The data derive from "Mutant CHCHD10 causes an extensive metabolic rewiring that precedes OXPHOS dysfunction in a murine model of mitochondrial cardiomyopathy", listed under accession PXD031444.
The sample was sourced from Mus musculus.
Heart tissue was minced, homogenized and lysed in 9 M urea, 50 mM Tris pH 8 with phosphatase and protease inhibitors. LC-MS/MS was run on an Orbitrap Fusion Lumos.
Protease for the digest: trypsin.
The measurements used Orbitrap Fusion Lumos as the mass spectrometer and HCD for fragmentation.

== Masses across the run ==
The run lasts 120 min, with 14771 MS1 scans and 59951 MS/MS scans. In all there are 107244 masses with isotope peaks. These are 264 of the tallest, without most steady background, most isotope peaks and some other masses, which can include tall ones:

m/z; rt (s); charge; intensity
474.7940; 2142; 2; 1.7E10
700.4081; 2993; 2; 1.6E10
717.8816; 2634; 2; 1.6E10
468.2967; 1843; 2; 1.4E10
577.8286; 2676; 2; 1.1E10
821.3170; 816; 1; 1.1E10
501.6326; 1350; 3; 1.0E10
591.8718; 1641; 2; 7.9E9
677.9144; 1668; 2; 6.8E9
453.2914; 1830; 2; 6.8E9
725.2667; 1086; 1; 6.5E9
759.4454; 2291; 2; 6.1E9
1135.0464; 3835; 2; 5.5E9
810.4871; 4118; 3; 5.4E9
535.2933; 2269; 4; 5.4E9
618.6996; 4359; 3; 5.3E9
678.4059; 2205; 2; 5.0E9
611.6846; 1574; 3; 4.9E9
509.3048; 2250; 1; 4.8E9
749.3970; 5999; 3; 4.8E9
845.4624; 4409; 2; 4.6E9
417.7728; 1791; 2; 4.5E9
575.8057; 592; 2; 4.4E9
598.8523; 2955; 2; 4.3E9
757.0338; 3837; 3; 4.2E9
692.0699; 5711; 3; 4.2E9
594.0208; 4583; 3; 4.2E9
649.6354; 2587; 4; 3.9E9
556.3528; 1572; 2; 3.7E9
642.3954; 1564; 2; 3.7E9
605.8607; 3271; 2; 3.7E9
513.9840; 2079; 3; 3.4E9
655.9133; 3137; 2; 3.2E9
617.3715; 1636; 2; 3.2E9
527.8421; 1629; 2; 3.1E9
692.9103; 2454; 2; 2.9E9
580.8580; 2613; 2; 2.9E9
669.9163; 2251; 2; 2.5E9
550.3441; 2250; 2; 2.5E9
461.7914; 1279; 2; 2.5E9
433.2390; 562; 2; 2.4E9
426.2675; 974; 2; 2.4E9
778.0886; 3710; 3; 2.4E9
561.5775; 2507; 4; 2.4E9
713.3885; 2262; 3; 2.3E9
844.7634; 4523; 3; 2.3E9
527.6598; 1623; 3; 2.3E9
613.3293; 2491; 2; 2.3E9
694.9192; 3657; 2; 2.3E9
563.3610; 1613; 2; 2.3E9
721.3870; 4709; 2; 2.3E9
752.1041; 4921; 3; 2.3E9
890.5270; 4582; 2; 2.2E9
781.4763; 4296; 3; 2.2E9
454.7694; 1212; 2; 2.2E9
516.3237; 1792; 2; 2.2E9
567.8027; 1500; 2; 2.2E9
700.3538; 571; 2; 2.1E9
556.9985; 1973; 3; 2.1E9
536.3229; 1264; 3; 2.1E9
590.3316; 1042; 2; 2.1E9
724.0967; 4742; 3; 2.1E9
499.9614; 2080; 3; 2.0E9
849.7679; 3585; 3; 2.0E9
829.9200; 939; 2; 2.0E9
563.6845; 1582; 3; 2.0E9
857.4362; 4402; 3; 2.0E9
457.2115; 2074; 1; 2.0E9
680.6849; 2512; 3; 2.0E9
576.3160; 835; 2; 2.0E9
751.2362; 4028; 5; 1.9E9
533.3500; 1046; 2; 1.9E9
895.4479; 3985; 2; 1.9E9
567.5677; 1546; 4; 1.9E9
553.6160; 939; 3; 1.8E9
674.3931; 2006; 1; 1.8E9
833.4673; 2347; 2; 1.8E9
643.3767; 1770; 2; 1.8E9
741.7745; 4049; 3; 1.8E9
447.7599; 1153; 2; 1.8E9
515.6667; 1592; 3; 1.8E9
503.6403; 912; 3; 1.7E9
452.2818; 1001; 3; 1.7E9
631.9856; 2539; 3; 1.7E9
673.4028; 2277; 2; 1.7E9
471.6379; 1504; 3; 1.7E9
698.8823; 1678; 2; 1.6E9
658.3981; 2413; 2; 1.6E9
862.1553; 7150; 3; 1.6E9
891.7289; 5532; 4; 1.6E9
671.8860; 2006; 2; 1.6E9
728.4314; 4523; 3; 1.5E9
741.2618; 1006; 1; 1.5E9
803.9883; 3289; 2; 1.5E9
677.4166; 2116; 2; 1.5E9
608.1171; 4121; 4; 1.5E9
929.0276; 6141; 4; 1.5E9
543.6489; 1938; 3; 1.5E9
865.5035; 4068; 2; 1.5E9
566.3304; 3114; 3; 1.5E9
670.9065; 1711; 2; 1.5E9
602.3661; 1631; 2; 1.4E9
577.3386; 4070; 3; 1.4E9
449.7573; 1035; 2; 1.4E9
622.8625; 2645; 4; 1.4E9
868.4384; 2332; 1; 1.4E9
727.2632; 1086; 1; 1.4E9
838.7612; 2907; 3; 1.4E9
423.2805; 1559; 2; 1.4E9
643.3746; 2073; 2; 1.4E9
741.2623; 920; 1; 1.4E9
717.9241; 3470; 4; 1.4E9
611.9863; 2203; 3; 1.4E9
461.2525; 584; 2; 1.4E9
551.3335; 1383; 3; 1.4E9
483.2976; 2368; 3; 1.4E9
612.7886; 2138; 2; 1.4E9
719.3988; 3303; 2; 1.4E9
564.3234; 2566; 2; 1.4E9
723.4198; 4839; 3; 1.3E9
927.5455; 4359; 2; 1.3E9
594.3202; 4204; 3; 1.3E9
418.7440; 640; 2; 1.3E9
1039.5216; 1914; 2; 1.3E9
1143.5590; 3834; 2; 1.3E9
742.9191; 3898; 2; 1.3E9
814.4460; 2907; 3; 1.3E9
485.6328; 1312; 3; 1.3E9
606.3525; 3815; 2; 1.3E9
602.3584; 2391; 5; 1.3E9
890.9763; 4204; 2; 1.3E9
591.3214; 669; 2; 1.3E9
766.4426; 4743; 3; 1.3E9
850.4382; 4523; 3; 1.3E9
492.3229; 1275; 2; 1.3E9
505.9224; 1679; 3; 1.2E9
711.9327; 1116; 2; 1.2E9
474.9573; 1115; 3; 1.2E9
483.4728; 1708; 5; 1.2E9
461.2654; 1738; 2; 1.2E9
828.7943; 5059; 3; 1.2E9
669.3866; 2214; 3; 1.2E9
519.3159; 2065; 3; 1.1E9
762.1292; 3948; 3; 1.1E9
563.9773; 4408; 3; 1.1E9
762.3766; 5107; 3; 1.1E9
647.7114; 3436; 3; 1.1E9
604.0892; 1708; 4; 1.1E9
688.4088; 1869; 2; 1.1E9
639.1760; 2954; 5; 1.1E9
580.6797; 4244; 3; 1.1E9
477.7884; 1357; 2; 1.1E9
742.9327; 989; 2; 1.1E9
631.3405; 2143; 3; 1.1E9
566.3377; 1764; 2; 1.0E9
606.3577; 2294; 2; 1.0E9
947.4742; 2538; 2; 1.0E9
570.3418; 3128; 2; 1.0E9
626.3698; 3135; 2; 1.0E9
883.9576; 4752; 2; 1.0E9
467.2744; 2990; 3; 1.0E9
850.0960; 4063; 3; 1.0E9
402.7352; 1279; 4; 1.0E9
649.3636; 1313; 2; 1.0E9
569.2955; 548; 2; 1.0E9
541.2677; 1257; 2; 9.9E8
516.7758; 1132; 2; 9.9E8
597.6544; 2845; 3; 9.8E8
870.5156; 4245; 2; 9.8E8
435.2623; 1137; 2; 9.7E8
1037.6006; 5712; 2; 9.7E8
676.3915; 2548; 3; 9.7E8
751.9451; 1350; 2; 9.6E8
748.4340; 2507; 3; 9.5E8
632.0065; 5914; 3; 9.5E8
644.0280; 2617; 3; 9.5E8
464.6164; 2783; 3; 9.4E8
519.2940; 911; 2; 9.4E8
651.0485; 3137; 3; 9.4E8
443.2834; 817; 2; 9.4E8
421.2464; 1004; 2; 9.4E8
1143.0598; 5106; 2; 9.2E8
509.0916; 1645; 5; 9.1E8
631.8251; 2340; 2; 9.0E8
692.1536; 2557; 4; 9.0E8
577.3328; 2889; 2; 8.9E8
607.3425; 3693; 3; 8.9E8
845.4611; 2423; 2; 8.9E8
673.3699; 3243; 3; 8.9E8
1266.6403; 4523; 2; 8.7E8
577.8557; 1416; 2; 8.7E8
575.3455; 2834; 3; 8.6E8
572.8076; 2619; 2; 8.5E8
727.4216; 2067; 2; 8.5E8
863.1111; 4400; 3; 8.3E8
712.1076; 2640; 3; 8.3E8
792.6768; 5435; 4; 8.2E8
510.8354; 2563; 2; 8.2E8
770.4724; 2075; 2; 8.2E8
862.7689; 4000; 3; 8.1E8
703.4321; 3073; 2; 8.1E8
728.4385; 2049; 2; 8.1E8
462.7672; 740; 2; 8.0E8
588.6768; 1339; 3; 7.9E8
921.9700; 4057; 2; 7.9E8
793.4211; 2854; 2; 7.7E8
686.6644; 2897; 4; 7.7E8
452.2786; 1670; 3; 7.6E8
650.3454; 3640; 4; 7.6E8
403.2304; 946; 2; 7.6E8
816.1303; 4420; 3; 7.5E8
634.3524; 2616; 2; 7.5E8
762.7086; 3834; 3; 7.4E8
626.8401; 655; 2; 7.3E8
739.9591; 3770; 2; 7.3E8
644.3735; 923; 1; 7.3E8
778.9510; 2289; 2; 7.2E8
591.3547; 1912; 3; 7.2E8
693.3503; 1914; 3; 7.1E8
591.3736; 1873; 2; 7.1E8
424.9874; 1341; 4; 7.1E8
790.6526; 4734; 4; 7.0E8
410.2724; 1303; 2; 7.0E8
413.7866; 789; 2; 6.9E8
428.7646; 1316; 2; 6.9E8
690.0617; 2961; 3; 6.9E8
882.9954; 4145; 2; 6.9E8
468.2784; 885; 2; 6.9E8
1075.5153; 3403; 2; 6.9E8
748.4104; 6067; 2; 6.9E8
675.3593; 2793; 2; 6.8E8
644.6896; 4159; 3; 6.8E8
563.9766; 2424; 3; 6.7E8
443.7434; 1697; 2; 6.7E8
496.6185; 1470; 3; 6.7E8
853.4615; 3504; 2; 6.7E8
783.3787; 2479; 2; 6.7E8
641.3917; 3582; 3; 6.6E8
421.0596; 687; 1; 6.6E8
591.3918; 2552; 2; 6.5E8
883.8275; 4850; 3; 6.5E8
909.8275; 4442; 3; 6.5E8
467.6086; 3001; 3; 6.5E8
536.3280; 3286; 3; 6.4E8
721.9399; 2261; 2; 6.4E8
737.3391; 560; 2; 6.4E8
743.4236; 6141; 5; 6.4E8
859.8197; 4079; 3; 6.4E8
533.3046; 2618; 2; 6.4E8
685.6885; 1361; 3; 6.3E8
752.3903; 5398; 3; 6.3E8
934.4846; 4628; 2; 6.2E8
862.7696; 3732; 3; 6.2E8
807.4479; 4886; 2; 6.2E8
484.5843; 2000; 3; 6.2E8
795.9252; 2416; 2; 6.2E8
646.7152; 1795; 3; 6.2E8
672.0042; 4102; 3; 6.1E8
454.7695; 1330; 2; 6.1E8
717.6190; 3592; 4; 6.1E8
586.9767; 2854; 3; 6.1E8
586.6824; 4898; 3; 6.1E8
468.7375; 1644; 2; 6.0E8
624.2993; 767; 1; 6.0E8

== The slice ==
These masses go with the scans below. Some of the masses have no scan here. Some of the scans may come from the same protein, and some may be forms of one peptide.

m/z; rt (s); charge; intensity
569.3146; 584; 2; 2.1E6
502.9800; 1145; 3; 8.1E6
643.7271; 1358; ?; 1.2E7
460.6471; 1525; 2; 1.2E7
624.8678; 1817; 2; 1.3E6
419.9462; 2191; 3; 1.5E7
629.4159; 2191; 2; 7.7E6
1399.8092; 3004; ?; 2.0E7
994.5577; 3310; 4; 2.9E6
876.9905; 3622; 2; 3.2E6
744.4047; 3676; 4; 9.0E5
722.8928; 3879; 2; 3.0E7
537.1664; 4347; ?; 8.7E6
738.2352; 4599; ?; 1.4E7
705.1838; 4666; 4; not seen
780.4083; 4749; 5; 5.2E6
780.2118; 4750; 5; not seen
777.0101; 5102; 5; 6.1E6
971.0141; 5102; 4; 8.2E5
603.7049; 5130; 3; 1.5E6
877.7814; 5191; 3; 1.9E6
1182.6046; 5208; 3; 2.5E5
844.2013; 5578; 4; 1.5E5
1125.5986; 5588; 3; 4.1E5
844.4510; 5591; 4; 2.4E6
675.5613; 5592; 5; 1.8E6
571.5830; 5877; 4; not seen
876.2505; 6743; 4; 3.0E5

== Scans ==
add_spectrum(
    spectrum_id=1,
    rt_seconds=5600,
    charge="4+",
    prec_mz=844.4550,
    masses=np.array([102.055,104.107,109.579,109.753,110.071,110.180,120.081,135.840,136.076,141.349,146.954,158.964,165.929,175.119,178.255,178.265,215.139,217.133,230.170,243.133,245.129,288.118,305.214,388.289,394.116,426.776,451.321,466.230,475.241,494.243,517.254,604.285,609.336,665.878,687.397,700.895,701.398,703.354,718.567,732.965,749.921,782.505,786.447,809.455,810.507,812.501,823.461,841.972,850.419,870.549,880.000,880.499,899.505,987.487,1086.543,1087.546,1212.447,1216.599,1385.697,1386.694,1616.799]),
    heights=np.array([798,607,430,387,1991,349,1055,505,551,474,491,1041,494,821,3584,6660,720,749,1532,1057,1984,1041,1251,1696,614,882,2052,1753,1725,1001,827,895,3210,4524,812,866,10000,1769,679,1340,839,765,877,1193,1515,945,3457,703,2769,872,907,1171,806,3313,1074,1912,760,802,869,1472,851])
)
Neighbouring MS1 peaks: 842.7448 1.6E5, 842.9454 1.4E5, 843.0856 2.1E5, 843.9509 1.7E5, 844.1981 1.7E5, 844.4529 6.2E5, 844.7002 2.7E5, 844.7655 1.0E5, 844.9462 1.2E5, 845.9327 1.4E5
Explained peaks:
102.06: imm(E)
110.07: imm(H)
120.08: imm(F)
136.08: imm(Y)
175.12: y1
215.14: internal IT
217.13: internal PF-CO
243.13: internal LE
245.13: internal PF
288.12: internal TEG
305.21: tag ion
426.78: b2^2
475.24: y3
494.24: y7^2
604.29: y4
609.34: b5^2
665.88: b6^2
701.40: b7^2
703.35: y5
749.92: b8^2
823.46: b9^2
850.42: y6
880.00: b10^2
880.50: b10^2 isotope
987.49: y7
1086.54: y8
1087.55: y8 isotope
1385.70: y11
1386.69: y11 isotope
Interpretation: [+304.2071]-K[+304.2071]DYSDLAPFITEGLEVHFVEHYR as its M+1 isotope
Estimated probability: 99%
Source protein: Lon protease homolog, mitochondrial (Lonp1, Q8CGK3)

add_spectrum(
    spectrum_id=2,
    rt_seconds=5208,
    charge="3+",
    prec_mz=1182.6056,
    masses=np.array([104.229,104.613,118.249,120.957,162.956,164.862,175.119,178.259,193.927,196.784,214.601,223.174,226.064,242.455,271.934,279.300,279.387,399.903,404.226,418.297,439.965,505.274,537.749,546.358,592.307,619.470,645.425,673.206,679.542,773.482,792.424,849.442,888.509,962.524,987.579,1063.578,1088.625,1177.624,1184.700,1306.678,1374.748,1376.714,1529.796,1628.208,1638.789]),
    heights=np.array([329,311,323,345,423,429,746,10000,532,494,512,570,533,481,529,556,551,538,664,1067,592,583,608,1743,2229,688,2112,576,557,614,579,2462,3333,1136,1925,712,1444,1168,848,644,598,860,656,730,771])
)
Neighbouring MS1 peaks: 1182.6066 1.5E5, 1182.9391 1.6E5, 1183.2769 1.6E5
Explained peaks:
175.12: y1
404.23: y3
418.30: b1
505.27: y4
546.36: b2
592.31: y5
645.43: b3
773.48: b4
792.42: y7
849.44: y8
888.51: b5
962.52: y9
987.58: b6
1063.58: y10
1088.63: b7
1177.62: y11
1184.70: b8-NH3
1376.71: y13
Interpretation: [+304.2071]-LQVQDVTLGDGNTYVC[+57.0215]TAQNTLGSISTTQR as its M+1 isotope
Estimated probability: 95%
Source protein: Sialoadhesin (Siglec1, Q62230)

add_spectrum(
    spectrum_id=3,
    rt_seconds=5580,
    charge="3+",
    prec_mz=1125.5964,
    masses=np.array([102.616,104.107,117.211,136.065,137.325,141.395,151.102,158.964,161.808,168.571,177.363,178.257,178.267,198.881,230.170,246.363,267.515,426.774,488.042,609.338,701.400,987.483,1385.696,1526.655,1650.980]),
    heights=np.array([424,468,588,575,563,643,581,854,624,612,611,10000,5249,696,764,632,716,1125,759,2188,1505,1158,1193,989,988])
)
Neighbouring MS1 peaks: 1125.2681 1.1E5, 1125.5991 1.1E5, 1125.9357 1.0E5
Explained peaks:
426.77: b2^2
609.34: b5^2
701.40: b7^2
987.48: y7
1385.70: y11
Interpretation: [+304.2071]-K[+304.2071]DYSDLAPFITEGLEVHFVEHYR as its M+1 isotope
Estimated probability: 60%
Not ruled out: something unlisted 40%
Source protein: Lon protease homolog, mitochondrial (Lonp1, Q8CGK3), if the peptide is right

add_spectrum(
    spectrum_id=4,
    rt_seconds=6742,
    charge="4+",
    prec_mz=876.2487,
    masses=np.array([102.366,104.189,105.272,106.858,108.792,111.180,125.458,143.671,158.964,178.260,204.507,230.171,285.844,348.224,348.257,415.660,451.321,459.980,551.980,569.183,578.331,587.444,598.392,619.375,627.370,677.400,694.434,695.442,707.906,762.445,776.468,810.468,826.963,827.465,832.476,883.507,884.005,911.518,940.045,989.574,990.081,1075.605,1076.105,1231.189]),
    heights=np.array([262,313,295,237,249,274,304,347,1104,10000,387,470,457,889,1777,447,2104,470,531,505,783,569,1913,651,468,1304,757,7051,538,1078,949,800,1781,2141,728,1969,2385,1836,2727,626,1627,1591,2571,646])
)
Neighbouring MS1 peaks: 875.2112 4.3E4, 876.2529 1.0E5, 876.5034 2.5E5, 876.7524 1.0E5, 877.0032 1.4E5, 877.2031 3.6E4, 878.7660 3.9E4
Explained peaks:
348.22: y3^2
451.32: y1
578.33: b2
598.39: y2
619.38: internal EGK[+304.2071]
677.40: b3
695.44: y3
762.45: b8^2
776.47: b4
810.47: y4
826.96: b9^2
827.47: b9^2 isotope
883.51: b10^2
884.01: b10^2 isotope
911.52: y5
940.05: b11^2
989.57: b12^2
1075.61: b14^2
1076.11: b14^2 isotope
1231.19: b18-NH3^2
Interpretation: [+304.2071]-C[+57.0215]IVVEEGK[+304.2071]EILVGDVGATITDPFK[+304.2071]
Estimated probability: 99%
Source protein: Destrin (Dstn, Q9R0P5)

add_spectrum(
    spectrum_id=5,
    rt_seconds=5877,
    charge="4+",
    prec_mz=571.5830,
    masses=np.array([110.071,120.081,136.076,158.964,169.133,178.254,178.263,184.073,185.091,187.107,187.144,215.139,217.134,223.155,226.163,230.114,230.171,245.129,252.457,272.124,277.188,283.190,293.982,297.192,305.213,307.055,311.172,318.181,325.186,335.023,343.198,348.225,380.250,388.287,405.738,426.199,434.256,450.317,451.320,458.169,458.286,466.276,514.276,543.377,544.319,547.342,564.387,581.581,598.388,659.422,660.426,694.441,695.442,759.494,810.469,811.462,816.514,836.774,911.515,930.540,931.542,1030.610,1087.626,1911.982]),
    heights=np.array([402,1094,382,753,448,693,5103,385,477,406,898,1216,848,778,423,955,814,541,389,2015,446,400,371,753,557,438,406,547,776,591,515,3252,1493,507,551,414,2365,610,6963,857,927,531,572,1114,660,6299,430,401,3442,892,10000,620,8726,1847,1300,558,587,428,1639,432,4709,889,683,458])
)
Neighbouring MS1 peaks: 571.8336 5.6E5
Compared with scan 4, this peptide measures about 1218.66 Da lighter. Shared peaks include that scan's y1, y2, y3, y3^2, y4 and y5.
Explained peaks:
120.08: imm(F)
187.14: internal TI-CO
215.14: internal TI
217.13: internal PF-CO
226.16: y1^2
230.11: internal GAT
245.13: internal PF
272.12: internal VGD
305.21: tag ion
343.20: internal GATI
348.23: y3^2
405.74: y4^2
434.26: b1
451.32: y1
547.34: b2
598.39: y2
660.43: b3
695.44: y3
759.49: b4
810.47: y4
816.51: b5
911.52: y5
931.54: b6
1030.61: b7
1087.63: b8
Interpretation: [+304.2071]-EILVGDVGATITDPFK[+304.2071]
Estimated probability: 99%
Source protein: Destrin (Dstn, Q9R0P5)

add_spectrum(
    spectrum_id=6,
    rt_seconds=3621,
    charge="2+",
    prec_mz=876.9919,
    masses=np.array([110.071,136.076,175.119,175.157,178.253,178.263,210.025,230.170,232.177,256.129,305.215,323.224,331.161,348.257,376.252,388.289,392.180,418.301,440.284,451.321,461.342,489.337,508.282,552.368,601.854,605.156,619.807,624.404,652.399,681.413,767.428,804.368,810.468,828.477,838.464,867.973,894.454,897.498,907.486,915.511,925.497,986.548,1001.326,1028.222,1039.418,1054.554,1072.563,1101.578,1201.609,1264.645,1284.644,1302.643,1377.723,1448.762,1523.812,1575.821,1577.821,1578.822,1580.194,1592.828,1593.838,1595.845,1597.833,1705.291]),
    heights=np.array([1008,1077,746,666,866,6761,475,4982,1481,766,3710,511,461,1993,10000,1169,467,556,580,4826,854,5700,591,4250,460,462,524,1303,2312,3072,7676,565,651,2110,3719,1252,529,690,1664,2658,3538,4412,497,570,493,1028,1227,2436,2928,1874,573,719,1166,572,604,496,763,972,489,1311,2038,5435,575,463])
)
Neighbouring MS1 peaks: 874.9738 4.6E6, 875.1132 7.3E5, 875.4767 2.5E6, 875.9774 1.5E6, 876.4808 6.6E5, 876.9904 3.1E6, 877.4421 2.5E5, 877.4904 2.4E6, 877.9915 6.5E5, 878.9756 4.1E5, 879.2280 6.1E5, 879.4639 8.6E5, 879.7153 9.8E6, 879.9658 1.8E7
Explained peaks:
136.08: imm(Y)
305.22: tag ion
348.26: a1
376.25: b1
392.18: internal LYD
451.32: y1
461.34: a2
489.34: b2
552.37: y2
624.40: a3
652.40: b3
681.41: y3
767.43: b4
810.47: y4-H2O
828.48: y4
838.46: b5
897.50: y5-H2O
907.49: b6-H2O
915.51: y5
925.50: b6
986.55: y6
1054.55: b7-H2O
1072.56: b7
1101.58: y7
1201.61: b8
1264.65: y8
1284.64: b9-H2O
1377.72: y9
Interpretation: [+304.2071]-ALYDASFETK[+304.2071]
Estimated probability: 99%
Source protein: Destrin (Dstn, Q9R0P5)

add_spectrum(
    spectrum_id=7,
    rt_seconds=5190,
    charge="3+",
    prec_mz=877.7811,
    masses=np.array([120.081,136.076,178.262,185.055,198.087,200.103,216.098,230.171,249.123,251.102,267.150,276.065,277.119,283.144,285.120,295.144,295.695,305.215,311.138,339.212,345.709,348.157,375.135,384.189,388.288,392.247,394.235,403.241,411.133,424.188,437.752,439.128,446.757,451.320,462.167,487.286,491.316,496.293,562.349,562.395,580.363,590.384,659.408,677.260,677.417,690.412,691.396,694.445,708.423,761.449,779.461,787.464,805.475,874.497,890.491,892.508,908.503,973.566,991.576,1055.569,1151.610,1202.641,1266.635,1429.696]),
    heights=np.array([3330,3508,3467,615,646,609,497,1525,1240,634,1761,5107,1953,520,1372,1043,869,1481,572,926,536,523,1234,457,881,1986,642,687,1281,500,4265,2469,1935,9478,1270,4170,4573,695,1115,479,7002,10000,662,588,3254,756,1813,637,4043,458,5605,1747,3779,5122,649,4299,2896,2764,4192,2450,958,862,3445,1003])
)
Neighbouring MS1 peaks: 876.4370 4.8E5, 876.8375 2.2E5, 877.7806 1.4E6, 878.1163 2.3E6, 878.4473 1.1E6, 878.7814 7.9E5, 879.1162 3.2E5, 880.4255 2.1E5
Explained peaks:
120.08: imm(F)
136.08: imm(Y)
198.09: internal SQ-H2O
200.10: internal AQ
216.10: internal SQ
249.12: internal FE-CO
267.15: internal FF-CO
276.07: internal C[+57.0215]D
277.12: internal FE
283.14: internal YF-CO
295.14: internal FF
305.22: tag ion
311.14: internal YF
345.71: y3-H2O^2
348.16: internal FEA
375.14: internal VC[+57.0215]D
392.25: b1
424.19: internal FFE
439.13: internal C[+57.0215]DY
451.32: y1
462.17: internal SVC[+57.0215]D
491.32: b2
562.35: y2-H2O
562.40: a3
580.36: y2
590.38: b3
659.41: b4-H2O
677.42: b4
690.41: y3-H2O
691.40: y3-NH3
708.42: y3
761.45: y4-H2O
779.46: y4
787.46: b5-H2O
805.48: b5
874.50: b6-H2O
890.49: y5-H2O
892.51: b6
908.50: y5
973.57: b7-H2O
991.58: b7
1055.57: y6
1151.61: b8
1202.64: y7
1266.64: b9
1429.70: b10
Interpretation: [+304.2071]-SVVSQSVC[+57.0215]DYFFEAQEK[+304.2071]
Estimated probability: 99%
Source protein: AP-3 complex subunit mu-1 (Ap3m1, Q9JKC8)

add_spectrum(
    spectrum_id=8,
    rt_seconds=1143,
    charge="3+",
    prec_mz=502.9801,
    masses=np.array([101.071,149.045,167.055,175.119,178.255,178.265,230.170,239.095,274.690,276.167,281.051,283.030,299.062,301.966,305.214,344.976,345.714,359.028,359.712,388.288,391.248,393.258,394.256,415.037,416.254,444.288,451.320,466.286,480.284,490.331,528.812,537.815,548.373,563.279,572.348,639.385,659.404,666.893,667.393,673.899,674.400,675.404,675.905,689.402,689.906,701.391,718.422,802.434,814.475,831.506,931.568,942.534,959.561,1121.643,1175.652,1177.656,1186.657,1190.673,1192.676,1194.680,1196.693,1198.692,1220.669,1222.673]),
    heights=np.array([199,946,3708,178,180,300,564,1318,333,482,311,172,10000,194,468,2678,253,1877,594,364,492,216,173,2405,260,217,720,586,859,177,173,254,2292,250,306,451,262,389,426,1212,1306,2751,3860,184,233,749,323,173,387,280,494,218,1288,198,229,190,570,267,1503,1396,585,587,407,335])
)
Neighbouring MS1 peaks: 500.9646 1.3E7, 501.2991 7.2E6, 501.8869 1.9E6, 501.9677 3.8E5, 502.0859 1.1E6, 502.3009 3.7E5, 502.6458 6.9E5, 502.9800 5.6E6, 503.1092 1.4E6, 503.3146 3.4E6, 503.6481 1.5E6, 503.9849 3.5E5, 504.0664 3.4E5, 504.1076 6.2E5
Explained peaks:
101.07: imm(Q)
274.69: y2^2
305.21: tag ion
359.71: b3^2
416.25: b4^2
451.32: y1
480.28: b5^2
528.81: b6^2
548.37: y2
572.35: b2-NH3
659.40: y3-NH3
701.39: b3-NH3
718.42: b3
814.48: b4-NH3
831.51: b4
931.57: a5
942.53: b5-NH3
959.56: b5
Interpretation: [+304.2071]-RQELQPK[+304.2071]
Estimated probability: 95%
Source protein: Tubulin-specific chaperone C (Tbcc, Q8VCN9)

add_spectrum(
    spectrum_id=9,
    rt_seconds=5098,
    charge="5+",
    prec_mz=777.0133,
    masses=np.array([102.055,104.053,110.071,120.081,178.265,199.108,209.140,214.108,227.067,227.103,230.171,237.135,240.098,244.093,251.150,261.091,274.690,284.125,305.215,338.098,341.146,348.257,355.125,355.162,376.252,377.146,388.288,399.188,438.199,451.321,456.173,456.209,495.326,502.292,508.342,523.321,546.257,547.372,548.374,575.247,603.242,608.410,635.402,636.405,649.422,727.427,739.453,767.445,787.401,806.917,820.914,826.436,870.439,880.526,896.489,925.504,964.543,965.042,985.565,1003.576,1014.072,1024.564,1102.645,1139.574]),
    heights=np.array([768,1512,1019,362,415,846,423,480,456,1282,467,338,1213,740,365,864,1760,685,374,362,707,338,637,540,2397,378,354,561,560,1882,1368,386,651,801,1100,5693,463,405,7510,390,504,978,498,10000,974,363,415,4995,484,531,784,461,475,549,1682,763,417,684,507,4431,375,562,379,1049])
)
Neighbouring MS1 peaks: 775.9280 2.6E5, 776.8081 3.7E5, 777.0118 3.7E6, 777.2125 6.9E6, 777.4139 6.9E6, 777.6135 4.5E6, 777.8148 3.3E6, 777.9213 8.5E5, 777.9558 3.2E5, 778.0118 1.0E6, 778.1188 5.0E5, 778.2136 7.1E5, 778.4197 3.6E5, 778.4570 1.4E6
Explained peaks:
102.06: imm(E)
104.05: imm(M)
110.07: imm(H)
120.08: imm(F)
199.11: internal TP
209.14: internal HV-CO
227.10: internal PE
237.14: internal HV
244.09: internal QD
251.15: internal HI
261.09: internal ME
274.69: y2^2
284.13: internal PEG
305.22: tag ion
341.15: internal QDP
348.26: a1
355.16: internal PEGA
376.25: b1
377.15: internal NDF
451.32: y1
456.17: internal DPEN
456.21: internal PEGAT
495.33: a2
502.29: y7^2
523.32: b2
548.37: y2
603.24: internal PENDF
608.41: a3
636.41: b3
649.42: y3
739.45: a4
767.45: b4
896.49: b5
964.54: y15^2
965.04: y15^2 isotope
985.57: y7-H2O
1003.58: y7
1014.07: y16^2
1102.65: y8
1139.57: b7
Interpretation: [+304.2071]-AFLMEQDPENDFLVTSHIHLHVPEGATPK[+304.2071]
Estimated probability: 99%
Source protein: Lon protease homolog, mitochondrial (Lonp1, Q8CGK3)

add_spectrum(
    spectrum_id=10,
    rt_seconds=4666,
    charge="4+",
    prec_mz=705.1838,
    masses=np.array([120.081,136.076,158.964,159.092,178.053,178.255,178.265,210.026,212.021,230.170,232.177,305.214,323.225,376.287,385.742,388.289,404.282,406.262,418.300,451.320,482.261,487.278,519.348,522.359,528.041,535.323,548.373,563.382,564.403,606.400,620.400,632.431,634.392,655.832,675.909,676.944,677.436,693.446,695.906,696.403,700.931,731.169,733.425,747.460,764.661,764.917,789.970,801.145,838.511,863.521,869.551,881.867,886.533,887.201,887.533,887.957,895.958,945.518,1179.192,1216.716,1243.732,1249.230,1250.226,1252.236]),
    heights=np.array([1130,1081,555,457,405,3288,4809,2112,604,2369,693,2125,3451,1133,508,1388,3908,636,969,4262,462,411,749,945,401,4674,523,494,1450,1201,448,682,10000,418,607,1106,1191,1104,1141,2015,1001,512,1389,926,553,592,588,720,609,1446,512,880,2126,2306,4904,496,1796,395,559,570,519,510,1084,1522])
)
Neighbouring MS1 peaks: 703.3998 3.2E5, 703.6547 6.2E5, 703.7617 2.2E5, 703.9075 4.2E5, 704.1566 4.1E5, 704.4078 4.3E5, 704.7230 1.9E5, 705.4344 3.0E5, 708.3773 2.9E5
Explained peaks:
305.21: tag ion
418.30: b1
451.32: y1
563.38: y4^2
564.40: y2
620.40: y5^2
675.91: b6^2
676.94: y6^2
693.45: y3
700.93: precursor-NH3^4
733.43: b7^2
789.97: b8^2
Interpretation: [+304.2071]-IK[+304.2071]EELEDLNK[+304.2071]EIK[+304.2071]
Estimated probability: 90%
Source protein: Syntaxin-2 (Stx2, Q80W45)

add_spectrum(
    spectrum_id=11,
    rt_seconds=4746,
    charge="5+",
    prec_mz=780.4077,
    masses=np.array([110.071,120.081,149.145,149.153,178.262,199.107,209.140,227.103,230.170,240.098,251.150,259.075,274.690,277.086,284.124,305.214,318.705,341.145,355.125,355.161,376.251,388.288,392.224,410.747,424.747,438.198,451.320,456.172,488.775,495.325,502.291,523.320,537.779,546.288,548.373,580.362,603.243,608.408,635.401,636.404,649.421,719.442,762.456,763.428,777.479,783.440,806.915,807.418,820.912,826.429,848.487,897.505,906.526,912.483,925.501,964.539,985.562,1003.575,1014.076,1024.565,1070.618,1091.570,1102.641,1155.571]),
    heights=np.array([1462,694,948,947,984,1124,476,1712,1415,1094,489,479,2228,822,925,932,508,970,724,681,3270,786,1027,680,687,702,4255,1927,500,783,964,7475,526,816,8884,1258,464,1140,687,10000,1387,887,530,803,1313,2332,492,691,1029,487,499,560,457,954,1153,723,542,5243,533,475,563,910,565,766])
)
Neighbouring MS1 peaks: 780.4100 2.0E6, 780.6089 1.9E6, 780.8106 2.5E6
Relative to scan 9, this peptide measures about 16.97 Da heavier. Shared peaks include scan 9's y2, y2^2, y3, y7, y7^2, y8, y15^2 and y16^2.
Explained peaks:
110.07: imm(H)
120.08: imm(F)
199.11: internal TP
227.10: internal PE
251.15: internal HI
259.08: internal M[+15.9949]E-H2O
274.69: y2^2
277.09: internal M[+15.9949]E
284.12: internal PEG
305.21: tag ion
341.15: internal QDP
355.16: internal PEGA
376.25: b1
451.32: y1
495.33: a2
502.29: y7^2
523.32: b2
548.37: y2
608.41: a3
636.40: b3
649.42: y3
719.44: b4-CH4SO
777.48: y5
783.44: b4
848.49: b5-CH4SO
906.53: y6
912.48: b5
964.54: y15^2
985.56: y7-H2O
1003.58: y7
1014.08: y16^2
1070.62: y17^2
1091.57: b7-CH4SO
1102.64: y8
1155.57: b7
Interpretation: [+304.2071]-AFLM[+15.9949]EQDPEN[+0.9840]DFLVTSHIHLHVPEGATPK[+304.2071]
Estimated probability: 50%
Not ruled out: [+304.2071]-AFLM[+15.9949]EQDPENDFLVTSHIHLHVPEGATPK[+304.2071] as its M+1 isotope 40%
Source protein: Lon protease homolog, mitochondrial (Lonp1, Q8CGK3)

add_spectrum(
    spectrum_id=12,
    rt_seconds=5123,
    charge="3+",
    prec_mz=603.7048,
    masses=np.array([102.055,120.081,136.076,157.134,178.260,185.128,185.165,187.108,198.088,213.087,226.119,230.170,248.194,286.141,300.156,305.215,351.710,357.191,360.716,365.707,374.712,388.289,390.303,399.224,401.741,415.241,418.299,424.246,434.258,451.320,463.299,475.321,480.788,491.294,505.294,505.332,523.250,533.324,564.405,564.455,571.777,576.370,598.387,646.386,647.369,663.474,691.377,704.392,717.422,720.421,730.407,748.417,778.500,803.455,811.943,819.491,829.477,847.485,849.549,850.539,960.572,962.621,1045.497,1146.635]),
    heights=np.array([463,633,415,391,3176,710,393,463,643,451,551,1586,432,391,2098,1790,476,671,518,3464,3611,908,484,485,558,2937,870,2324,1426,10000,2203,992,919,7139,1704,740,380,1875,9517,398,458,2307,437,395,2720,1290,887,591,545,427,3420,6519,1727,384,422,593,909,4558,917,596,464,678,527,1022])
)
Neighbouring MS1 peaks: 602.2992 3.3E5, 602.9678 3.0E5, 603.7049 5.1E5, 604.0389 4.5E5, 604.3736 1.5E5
Explained peaks:
102.06: imm(E)
157.13: internal LA-CO
185.13: internal LA
286.14: internal ADV
300.16: internal LAD
305.22: tag ion
399.22: internal VLAD
434.26: b1
451.32: y1
505.33: a2
533.32: b2
564.41: y2
647.37: b3
663.47: y3
720.42: a4
730.41: b4-H2O
748.42: b4
778.50: y4
819.49: a5
829.48: b5-H2O
847.49: b5
960.57: b6
962.62: y6
1146.64: b8
Interpretation: [+304.2071]-EVNTVLADVIK[+304.2071]
Estimated probability: 99%
Source protein: VPS35 endosomal protein-sorting factor-like (Vps35l, Q8BWQ6)

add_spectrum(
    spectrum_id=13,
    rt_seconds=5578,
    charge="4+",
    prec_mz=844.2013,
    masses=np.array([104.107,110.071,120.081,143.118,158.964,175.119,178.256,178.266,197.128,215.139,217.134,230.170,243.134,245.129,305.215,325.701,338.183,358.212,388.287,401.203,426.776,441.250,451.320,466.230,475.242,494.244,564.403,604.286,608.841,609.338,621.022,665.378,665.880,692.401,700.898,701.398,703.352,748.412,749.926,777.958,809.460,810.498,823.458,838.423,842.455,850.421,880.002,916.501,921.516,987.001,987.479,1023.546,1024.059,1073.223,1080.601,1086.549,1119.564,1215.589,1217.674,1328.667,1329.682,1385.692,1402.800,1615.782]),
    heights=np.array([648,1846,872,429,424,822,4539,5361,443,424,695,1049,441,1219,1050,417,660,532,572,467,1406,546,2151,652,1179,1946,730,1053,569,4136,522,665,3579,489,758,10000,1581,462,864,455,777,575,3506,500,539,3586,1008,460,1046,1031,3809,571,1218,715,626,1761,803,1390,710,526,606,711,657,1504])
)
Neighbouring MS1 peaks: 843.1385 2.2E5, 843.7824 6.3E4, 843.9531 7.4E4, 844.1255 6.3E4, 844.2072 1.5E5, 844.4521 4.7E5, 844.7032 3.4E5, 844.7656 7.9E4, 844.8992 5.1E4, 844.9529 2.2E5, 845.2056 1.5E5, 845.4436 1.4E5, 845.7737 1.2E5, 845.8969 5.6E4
Explained peaks:
110.07: imm(H)
120.08: imm(F)
175.12: y1
197.13: internal IT-H2O
215.14: internal IT
217.13: internal PF-CO
243.13: internal LE
245.13: internal PF
305.22: tag ion
338.18: y2
358.21: internal PFI
401.20: internal ITEG
426.78: b2^2
475.24: y3
494.24: y7^2
604.29: y4
609.34: b5^2
665.88: b6^2
701.40: b7^2
703.35: y5
749.93: b8^2
823.46: b9^2
850.42: y6
880.00: b10^2
921.52: b11-H2O^2
987.00: y16^2
987.48: y7
1086.55: y8
1215.59: y9
1217.67: b5
1328.67: y10
1329.68: y10 isotope
1385.69: y11
1615.78: y13
Interpretation: [+304.2071]-K[+304.2071]DYSDLAPFITEGLEVHFVEHYR
Estimated probability: 99%
Source protein: Lon protease homolog, mitochondrial (Lonp1, Q8CGK3)

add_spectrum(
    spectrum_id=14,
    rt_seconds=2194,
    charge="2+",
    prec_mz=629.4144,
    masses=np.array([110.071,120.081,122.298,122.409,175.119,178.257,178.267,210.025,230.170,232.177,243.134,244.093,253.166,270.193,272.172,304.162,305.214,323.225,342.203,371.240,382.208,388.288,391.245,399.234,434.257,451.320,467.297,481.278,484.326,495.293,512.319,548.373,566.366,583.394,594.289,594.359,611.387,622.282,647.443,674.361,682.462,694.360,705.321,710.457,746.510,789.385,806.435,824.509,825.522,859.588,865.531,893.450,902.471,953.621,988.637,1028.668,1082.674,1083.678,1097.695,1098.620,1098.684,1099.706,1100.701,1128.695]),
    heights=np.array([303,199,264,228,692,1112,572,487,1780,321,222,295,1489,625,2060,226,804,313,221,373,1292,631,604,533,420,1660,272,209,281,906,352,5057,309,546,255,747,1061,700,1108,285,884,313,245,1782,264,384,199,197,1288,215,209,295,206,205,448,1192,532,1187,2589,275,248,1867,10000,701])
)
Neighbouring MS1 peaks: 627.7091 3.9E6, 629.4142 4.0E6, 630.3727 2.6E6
Explained peaks:
253.17: b2-NH3
270.19: b2
305.21: tag ion
342.20: internal ELV
371.24: a3
382.21: b3-NH3
399.23: b3
451.32: y1
484.33: a4
495.29: b4-NH3
512.32: b4
548.37: y2
583.39: a5
594.36: b5-NH3
611.39: b5
647.44: y3
682.46: a6
710.46: b6
746.51: y4
859.59: y5
988.64: y6
Interpretation: LRELVVPK[+304.2071]
Estimated probability: 99%
Source protein: Lon protease homolog, mitochondrial (Lonp1, Q8CGK3)

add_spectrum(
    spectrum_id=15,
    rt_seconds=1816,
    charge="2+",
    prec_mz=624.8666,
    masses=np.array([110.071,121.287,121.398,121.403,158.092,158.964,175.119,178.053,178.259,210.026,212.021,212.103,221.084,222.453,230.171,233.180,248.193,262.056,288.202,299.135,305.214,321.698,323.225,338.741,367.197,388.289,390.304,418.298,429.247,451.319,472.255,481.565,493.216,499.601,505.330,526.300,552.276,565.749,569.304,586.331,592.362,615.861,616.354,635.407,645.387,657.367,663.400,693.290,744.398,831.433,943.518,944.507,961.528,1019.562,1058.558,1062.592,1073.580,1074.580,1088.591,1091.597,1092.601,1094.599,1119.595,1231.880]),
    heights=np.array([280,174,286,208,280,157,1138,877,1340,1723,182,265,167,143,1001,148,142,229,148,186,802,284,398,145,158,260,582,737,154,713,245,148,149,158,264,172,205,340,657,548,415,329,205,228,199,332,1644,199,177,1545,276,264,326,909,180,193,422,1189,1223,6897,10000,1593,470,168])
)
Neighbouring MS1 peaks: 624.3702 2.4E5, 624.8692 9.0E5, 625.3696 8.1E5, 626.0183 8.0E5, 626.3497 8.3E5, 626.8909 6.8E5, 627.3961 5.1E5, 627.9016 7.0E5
Explained peaks:
158.09: y1-NH3
175.12: y1
288.20: y2
299.14: internal PNS
305.21: tag ion
390.30: a1
418.30: b1
472.26: y4-NH3
505.33: b2
569.30: y5-NH3
586.33: y5
592.36: b3
615.86: precursor-H2O^2
616.35: precursor-NH3^2
635.41: a4
645.39: b4-H2O
657.37: y6
663.40: b4
744.40: y7
831.43: y8
943.52: b7-H2O
944.51: b7-NH3
961.53: b7
Interpretation: [+304.2071]-ISSAPNSLR
Estimated probability: 99%
Source protein: Sialoadhesin (Siglec1, Q62230)

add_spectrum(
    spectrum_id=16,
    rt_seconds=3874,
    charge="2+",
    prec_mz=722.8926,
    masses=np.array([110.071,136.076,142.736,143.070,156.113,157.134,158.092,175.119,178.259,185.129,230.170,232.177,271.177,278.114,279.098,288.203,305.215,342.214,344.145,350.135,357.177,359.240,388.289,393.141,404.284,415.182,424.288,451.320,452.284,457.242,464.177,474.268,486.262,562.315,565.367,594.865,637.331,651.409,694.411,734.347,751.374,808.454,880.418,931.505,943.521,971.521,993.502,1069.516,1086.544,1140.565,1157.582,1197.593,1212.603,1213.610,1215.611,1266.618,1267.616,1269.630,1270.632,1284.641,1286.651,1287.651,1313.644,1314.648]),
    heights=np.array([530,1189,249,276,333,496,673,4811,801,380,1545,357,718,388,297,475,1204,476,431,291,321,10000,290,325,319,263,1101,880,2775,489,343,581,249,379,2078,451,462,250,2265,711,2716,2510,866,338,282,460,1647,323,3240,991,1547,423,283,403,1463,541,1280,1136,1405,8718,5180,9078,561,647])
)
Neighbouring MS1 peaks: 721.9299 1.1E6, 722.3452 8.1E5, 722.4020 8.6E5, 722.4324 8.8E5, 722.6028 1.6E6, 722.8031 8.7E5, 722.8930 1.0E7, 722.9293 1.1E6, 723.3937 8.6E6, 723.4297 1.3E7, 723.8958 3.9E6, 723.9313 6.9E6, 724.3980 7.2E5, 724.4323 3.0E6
Explained peaks:
136.08: imm(Y)
157.13: internal AI-CO
158.09: y1-NH3
175.12: y1
185.13: internal AI
271.18: y2-NH3
278.11: internal NY
279.10: internal YD
288.20: y2
305.22: tag ion
342.21: y3-NH3
350.14: internal YDA
357.18: internal LEN
359.24: y3
393.14: internal NYD
424.29: a1
452.28: b1
457.24: y4-NH3
464.18: internal NYDA
474.27: y4
565.37: b2
637.33: y5
694.41: b3
734.35: y6-NH3
751.37: y6
808.45: b4
880.42: y7
943.52: a5
971.52: b5
993.50: y8
1069.52: b6-NH3
1086.54: b6
1140.57: b7-NH3
1157.58: b7
Interpretation: [+304.2071]-FLENYDAIR
Estimated probability: 99%
Source protein: Ubiquitin carboxyl-terminal hydrolase isozyme L3 (Uchl3, Q9JKB1)

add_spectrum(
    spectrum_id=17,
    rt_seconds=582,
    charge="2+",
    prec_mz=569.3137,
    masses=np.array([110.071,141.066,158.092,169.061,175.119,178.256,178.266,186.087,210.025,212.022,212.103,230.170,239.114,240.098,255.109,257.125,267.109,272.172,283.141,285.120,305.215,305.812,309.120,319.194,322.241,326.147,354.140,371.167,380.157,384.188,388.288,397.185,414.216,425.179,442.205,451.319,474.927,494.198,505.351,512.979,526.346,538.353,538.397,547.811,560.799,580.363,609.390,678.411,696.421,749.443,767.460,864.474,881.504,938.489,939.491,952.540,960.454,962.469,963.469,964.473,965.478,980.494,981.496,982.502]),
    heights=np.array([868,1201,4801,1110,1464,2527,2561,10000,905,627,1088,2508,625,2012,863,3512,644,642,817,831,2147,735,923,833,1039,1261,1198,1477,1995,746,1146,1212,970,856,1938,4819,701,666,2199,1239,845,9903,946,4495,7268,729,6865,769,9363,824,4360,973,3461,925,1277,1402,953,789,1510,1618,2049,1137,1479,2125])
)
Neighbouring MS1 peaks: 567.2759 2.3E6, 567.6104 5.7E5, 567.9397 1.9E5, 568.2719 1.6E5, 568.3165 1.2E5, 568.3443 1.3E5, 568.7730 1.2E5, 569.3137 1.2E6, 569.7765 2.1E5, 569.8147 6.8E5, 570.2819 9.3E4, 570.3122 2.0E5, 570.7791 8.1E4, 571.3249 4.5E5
Explained peaks:
158.09: a2
169.06: b2-NH3
186.09: b2
239.11: b3-H2O
240.10: b3-NH3
257.13: b3
305.22: tag ion
354.14: b4-NH3
371.17: b4
425.18: b5-NH3
442.21: b5
451.32: y1
538.35: y2
560.80: precursor-NH3^2
609.39: y3
678.41: y4-H2O
696.42: y4
749.44: y5-H2O
767.46: y5
864.47: y6-NH3
881.50: y6
952.54: y7
Interpretation: NAANASASK[+304.2071]
Estimated probability: 99%
Source protein: Microtubule-associated protein 1B (Map1b, P14873)

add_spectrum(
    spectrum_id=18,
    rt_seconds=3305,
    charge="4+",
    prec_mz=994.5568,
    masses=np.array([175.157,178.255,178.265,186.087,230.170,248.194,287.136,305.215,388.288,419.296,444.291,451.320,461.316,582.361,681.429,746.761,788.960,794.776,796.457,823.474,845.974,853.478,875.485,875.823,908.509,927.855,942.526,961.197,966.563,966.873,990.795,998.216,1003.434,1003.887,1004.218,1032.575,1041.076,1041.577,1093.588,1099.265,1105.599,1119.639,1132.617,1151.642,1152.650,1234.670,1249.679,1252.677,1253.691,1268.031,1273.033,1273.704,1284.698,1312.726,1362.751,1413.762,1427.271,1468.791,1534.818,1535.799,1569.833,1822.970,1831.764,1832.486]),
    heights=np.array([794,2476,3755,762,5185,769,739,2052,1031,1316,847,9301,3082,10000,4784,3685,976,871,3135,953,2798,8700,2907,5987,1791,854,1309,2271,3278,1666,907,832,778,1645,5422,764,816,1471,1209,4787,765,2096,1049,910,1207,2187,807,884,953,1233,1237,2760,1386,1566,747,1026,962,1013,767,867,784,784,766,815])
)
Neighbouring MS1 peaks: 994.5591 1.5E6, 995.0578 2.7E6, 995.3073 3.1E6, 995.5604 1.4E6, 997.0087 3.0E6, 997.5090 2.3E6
Explained peaks:
186.09: internal GQ
287.14: internal TGQ
305.22: tag ion
451.32: y1
461.32: b1
582.36: y2
681.43: y3
746.76: b12^3
794.78: b14^3
796.46: y4
845.97: b10^2
853.48: y5
875.49: b16^3
875.82: b16^3 isotope
908.51: b17^3
961.20: b19^3
966.56: y6
1003.89: b20^3
1004.22: b20^3 isotope
1041.58: b21^3
1119.64: b12^2
1151.64: y8
1152.65: y8 isotope
1234.67: y9-H2O
1312.73: b16^2
Interpretation: [+304.2071]-RPQPSGSK[+304.2071]EDK[+304.2071]DGSLEVTGQLGDVMK[+304.2071]
Estimated probability: 99%
Source protein: Lon protease homolog, mitochondrial (Lonp1, Q8CGK3)

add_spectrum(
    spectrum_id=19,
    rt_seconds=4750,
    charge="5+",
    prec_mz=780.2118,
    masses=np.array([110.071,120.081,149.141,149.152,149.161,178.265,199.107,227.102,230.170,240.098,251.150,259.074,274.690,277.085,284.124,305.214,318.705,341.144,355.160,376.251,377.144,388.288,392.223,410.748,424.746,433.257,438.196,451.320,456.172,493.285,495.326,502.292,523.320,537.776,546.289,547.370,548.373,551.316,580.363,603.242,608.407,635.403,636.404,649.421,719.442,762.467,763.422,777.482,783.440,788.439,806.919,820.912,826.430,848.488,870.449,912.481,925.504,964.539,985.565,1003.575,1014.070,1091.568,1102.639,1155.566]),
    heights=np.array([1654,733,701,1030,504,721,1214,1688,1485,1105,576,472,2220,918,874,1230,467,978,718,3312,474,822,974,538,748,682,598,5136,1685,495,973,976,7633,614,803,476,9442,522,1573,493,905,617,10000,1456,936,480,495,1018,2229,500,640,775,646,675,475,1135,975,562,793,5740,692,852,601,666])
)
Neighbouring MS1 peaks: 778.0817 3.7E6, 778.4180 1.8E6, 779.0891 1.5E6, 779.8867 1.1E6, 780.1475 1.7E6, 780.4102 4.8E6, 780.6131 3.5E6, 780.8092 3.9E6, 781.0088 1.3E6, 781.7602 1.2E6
Compared with scan 9, this peptide measures about 15.99 Da heavier. Shared peaks include scan 9's y2, y2^2, y3, y7, y7^2, y8, y15^2 and y16^2. Shifted by that mass: that scan's b4 to 783.44, b5 to 912.48, b7 to 1155.57.
Explained peaks:
110.07: imm(H)
120.08: imm(F)
199.11: internal TP
227.10: internal PE
251.15: internal HI
259.07: internal M[+15.9949]E-H2O
274.69: y2^2
277.09: internal M[+15.9949]E
284.12: internal PEG
305.21: tag ion
341.14: internal QDP
355.16: internal PEGA
376.25: b1
377.14: internal NDF
451.32: y1
456.17: internal DPEN
493.29: y7-H2O^2
495.33: a2
502.29: y7^2
523.32: b2
548.37: y2
603.24: internal PENDF
608.41: a3
636.40: b3
649.42: y3
719.44: b4-CH4SO
777.48: y5
783.44: b4
848.49: b5-CH4SO
912.48: b5
964.54: y15^2
985.57: y7-H2O
1003.58: y7
1014.07: y16^2
1091.57: b7-CH4SO
1102.64: y8
1155.57: b7
Interpretation: [+304.2071]-AFLM[+15.9949]EQDPENDFLVTSHIHLHVPEGATPK[+304.2071]
Estimated probability: 99%
Source protein: Lon protease homolog, mitochondrial (Lonp1, Q8CGK3)

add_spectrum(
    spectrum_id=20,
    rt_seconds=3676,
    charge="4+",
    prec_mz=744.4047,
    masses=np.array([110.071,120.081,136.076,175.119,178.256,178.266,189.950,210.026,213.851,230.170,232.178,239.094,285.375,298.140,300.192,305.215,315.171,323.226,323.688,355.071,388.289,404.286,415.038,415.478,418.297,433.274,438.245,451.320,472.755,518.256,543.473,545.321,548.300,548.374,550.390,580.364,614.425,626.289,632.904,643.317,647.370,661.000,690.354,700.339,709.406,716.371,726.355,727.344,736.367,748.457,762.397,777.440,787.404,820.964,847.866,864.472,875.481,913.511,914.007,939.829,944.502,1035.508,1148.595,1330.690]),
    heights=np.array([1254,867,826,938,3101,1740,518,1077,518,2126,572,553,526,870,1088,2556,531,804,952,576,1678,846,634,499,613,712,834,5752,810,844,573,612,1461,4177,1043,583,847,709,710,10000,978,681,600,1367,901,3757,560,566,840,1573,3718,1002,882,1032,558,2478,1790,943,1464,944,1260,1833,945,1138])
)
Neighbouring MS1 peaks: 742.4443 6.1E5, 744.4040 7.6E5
Explained peaks:
110.07: imm(H)
120.08: imm(F)
300.19: internal LVS
305.22: tag ion
433.27: b1
451.32: y1
548.30: b2
548.37: y2
632.90: y5^2
647.37: b3
762.40: b4
777.44: y7^2
820.96: y8^2
864.47: y9^2
875.48: b5
914.01: y10^2
1035.51: b6
1148.60: b7
Interpretation: [+304.2071]-QDVDLC[+57.0215]LVSSC[+57.0215]EFK[+304.2071]HPK[+304.2071]
Estimated probability: 99%
Source protein: Microtubule-associated protein 1B (Map1b, P14873)

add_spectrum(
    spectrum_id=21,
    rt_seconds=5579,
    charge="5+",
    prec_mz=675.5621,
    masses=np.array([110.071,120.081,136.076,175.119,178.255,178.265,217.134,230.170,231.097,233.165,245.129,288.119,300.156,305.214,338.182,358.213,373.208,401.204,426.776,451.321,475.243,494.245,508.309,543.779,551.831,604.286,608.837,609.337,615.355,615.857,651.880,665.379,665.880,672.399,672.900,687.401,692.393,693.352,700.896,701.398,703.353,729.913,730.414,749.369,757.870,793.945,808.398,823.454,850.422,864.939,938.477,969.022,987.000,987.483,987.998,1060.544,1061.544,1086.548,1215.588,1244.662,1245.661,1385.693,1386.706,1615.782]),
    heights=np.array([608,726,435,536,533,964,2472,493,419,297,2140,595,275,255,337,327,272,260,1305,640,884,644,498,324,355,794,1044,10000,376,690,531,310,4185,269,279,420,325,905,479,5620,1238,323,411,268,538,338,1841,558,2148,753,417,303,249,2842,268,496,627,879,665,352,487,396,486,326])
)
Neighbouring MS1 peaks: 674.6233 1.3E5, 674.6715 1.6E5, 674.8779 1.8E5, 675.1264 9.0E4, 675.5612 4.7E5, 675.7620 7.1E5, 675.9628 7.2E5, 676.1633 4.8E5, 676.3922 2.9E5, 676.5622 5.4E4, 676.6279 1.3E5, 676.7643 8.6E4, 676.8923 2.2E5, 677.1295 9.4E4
Same neutral mass as scan 13, in a different charge state and at about the same time. Shared peaks include that scan's y6, y7, y7^2, y8, y9, y11, y13 and y16^2.
Explained peaks:
110.07: imm(H)
120.08: imm(F)
136.08: imm(Y)
175.12: y1
217.13: internal PF-CO
231.10: internal TE
245.13: internal PF
288.12: internal TEG
300.16: internal DLA
305.21: tag ion
338.18: y2
358.21: internal PFI
401.20: internal ITEG
426.78: b2^2
475.24: y3
494.25: y7^2
508.31: b3^2
543.78: y8^2
604.29: y4
609.34: b5^2
665.88: b6^2
692.39: b7-H2O^2
693.35: y11^2
701.40: b7^2
703.35: y5
757.87: y12^2
808.40: y13^2
823.45: b9^2
850.42: y6
864.94: y14^2
938.48: y15^2
987.00: y16^2
987.48: y7
1086.55: y8
1215.59: y9
1385.69: y11
1386.71: y11 isotope
1615.78: y13
Interpretation: [+304.2071]-K[+304.2071]DYSDLAPFITEGLEVHFVEHYR
Estimated probability: 99%
Source protein: Lon protease homolog, mitochondrial (Lonp1, Q8CGK3)

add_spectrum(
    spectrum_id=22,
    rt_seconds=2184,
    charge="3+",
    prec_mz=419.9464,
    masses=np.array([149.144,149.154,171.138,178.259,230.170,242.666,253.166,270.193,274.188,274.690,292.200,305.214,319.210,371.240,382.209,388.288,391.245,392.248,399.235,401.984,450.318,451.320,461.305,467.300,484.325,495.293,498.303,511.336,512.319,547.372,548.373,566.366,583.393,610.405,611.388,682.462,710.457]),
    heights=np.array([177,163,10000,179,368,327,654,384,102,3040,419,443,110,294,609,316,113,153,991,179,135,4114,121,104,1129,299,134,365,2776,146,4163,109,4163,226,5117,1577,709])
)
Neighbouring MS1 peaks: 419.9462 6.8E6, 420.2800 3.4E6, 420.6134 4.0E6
The same neutral mass as scan 14, at another charge and at about the same time. Shared peaks include that scan's b2, b3, b4, b5, b6, y1 and y2.
Explained peaks:
253.17: b2-NH3
270.19: b2
274.69: y2^2
305.21: tag ion
371.24: a3
382.21: b3-NH3
399.24: b3
451.32: y1
484.33: a4
495.29: b4-NH3
498.30: internal RELV
512.32: b4
548.37: y2
583.39: a5
611.39: b5
682.46: a6
710.46: b6
Interpretation: LRELVVPK[+304.2071]
Estimated probability: 99%
Source protein: Lon protease homolog, mitochondrial (Lonp1, Q8CGK3)

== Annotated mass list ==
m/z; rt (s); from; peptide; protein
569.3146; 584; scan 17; NAANASASK[+304.2071]; Map1b
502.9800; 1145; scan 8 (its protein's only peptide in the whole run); [+304.2071]-RQELQPK[+304.2071]; Tbcc (rests on one peptide)
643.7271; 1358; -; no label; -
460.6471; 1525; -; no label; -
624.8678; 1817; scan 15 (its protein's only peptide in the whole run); [+304.2071]-ISSAPNSLR; Siglec1 (rests on one peptide)
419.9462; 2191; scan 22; LRELVVPK[+304.2071]; Lonp1
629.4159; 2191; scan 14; LRELVVPK[+304.2071]; Lonp1
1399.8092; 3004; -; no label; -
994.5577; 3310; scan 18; [+304.2071]-RPQPSGSK[+304.2071]EDK[+304.2071]DGSLEVTGQLGDVMK[+304.2071]; Lonp1
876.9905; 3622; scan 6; [+304.2071]-ALYDASFETK[+304.2071]; Dstn
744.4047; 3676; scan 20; [+304.2071]-QDVDLC[+57.0215]LVSSC[+57.0215]EFK[+304.2071]HPK[+304.2071]; Map1b
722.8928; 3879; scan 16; [+304.2071]-FLENYDAIR; Uchl3
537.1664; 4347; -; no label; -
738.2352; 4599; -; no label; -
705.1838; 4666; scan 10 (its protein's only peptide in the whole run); [+304.2071]-IK[+304.2071]EELEDLNK[+304.2071]EIK[+304.2071]; Stx2 (rests on one peptide)
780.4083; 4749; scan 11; [+304.2071]-AFLM[+15.9949]EQDPEN[+0.9840]DFLVTSHIHLHVPEGATPK[+304.2071] (uncertain); Lonp1
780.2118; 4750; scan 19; [+304.2071]-AFLM[+15.9949]EQDPENDFLVTSHIHLHVPEGATPK[+304.2071]; Lonp1
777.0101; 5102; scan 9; [+304.2071]-AFLMEQDPENDFLVTSHIHLHVPEGATPK[+304.2071]; Lonp1
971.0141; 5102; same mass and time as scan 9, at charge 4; [+304.2071]-AFLMEQDPENDFLVTSHIHLHVPEGATPK[+304.2071]; Lonp1
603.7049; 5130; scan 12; [+304.2071]-EVNTVLADVIK[+304.2071]; Vps35l
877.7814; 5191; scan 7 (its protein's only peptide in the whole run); [+304.2071]-SVVSQSVC[+57.0215]DYFFEAQEK[+304.2071]; Ap3m1 (rests on one peptide)
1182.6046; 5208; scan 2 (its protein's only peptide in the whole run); [+304.2071]-LQVQDVTLGDGNTYVC[+57.0215]TAQNTLGSISTTQR as its M+1 isotope; Siglec1 (rests on one peptide)
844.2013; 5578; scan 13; [+304.2071]-K[+304.2071]DYSDLAPFITEGLEVHFVEHYR; Lonp1
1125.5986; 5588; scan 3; [+304.2071]-K[+304.2071]DYSDLAPFITEGLEVHFVEHYR as its M+1 isotope (uncertain); Lonp1, if the peptide is right
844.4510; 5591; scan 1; [+304.2071]-K[+304.2071]DYSDLAPFITEGLEVHFVEHYR as its M+1 isotope; Lonp1
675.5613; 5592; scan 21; [+304.2071]-K[+304.2071]DYSDLAPFITEGLEVHFVEHYR; Lonp1
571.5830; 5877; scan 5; [+304.2071]-EILVGDVGATITDPFK[+304.2071]; Dstn
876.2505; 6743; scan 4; [+304.2071]-C[+57.0215]IVVEEGK[+304.2071]EILVGDVGATITDPFK[+304.2071]; Dstn

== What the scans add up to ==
- Scans 1, 9, 11, 13, 14, 18, 19, 21 and 22: 4 peptides of Lon protease homolog, mitochondrial (Lonp1, Q8CGK3). These scans cover residues 414-421, 775-800, 812-840 and 907-929 of its 949 residues. Scan 3 may belong here too.
- Scans 2 and 15: 2 peptides of Sialoadhesin (Siglec1, Q62230). These scans cover residues 468-476 and 1407-1436 of its 1695 residues.
- Scans 4, 5 and 6: 3 peptides of Destrin (Dstn, Q9R0P5). These scans cover residues 46-69 and 83-92 of its 165 residues.
- Scans 17 and 20: 2 peptides of Microtubule-associated protein 1B (Map1b, P14873). These scans cover residues 2074-2090 and 2318-2326 of its 2464 residues.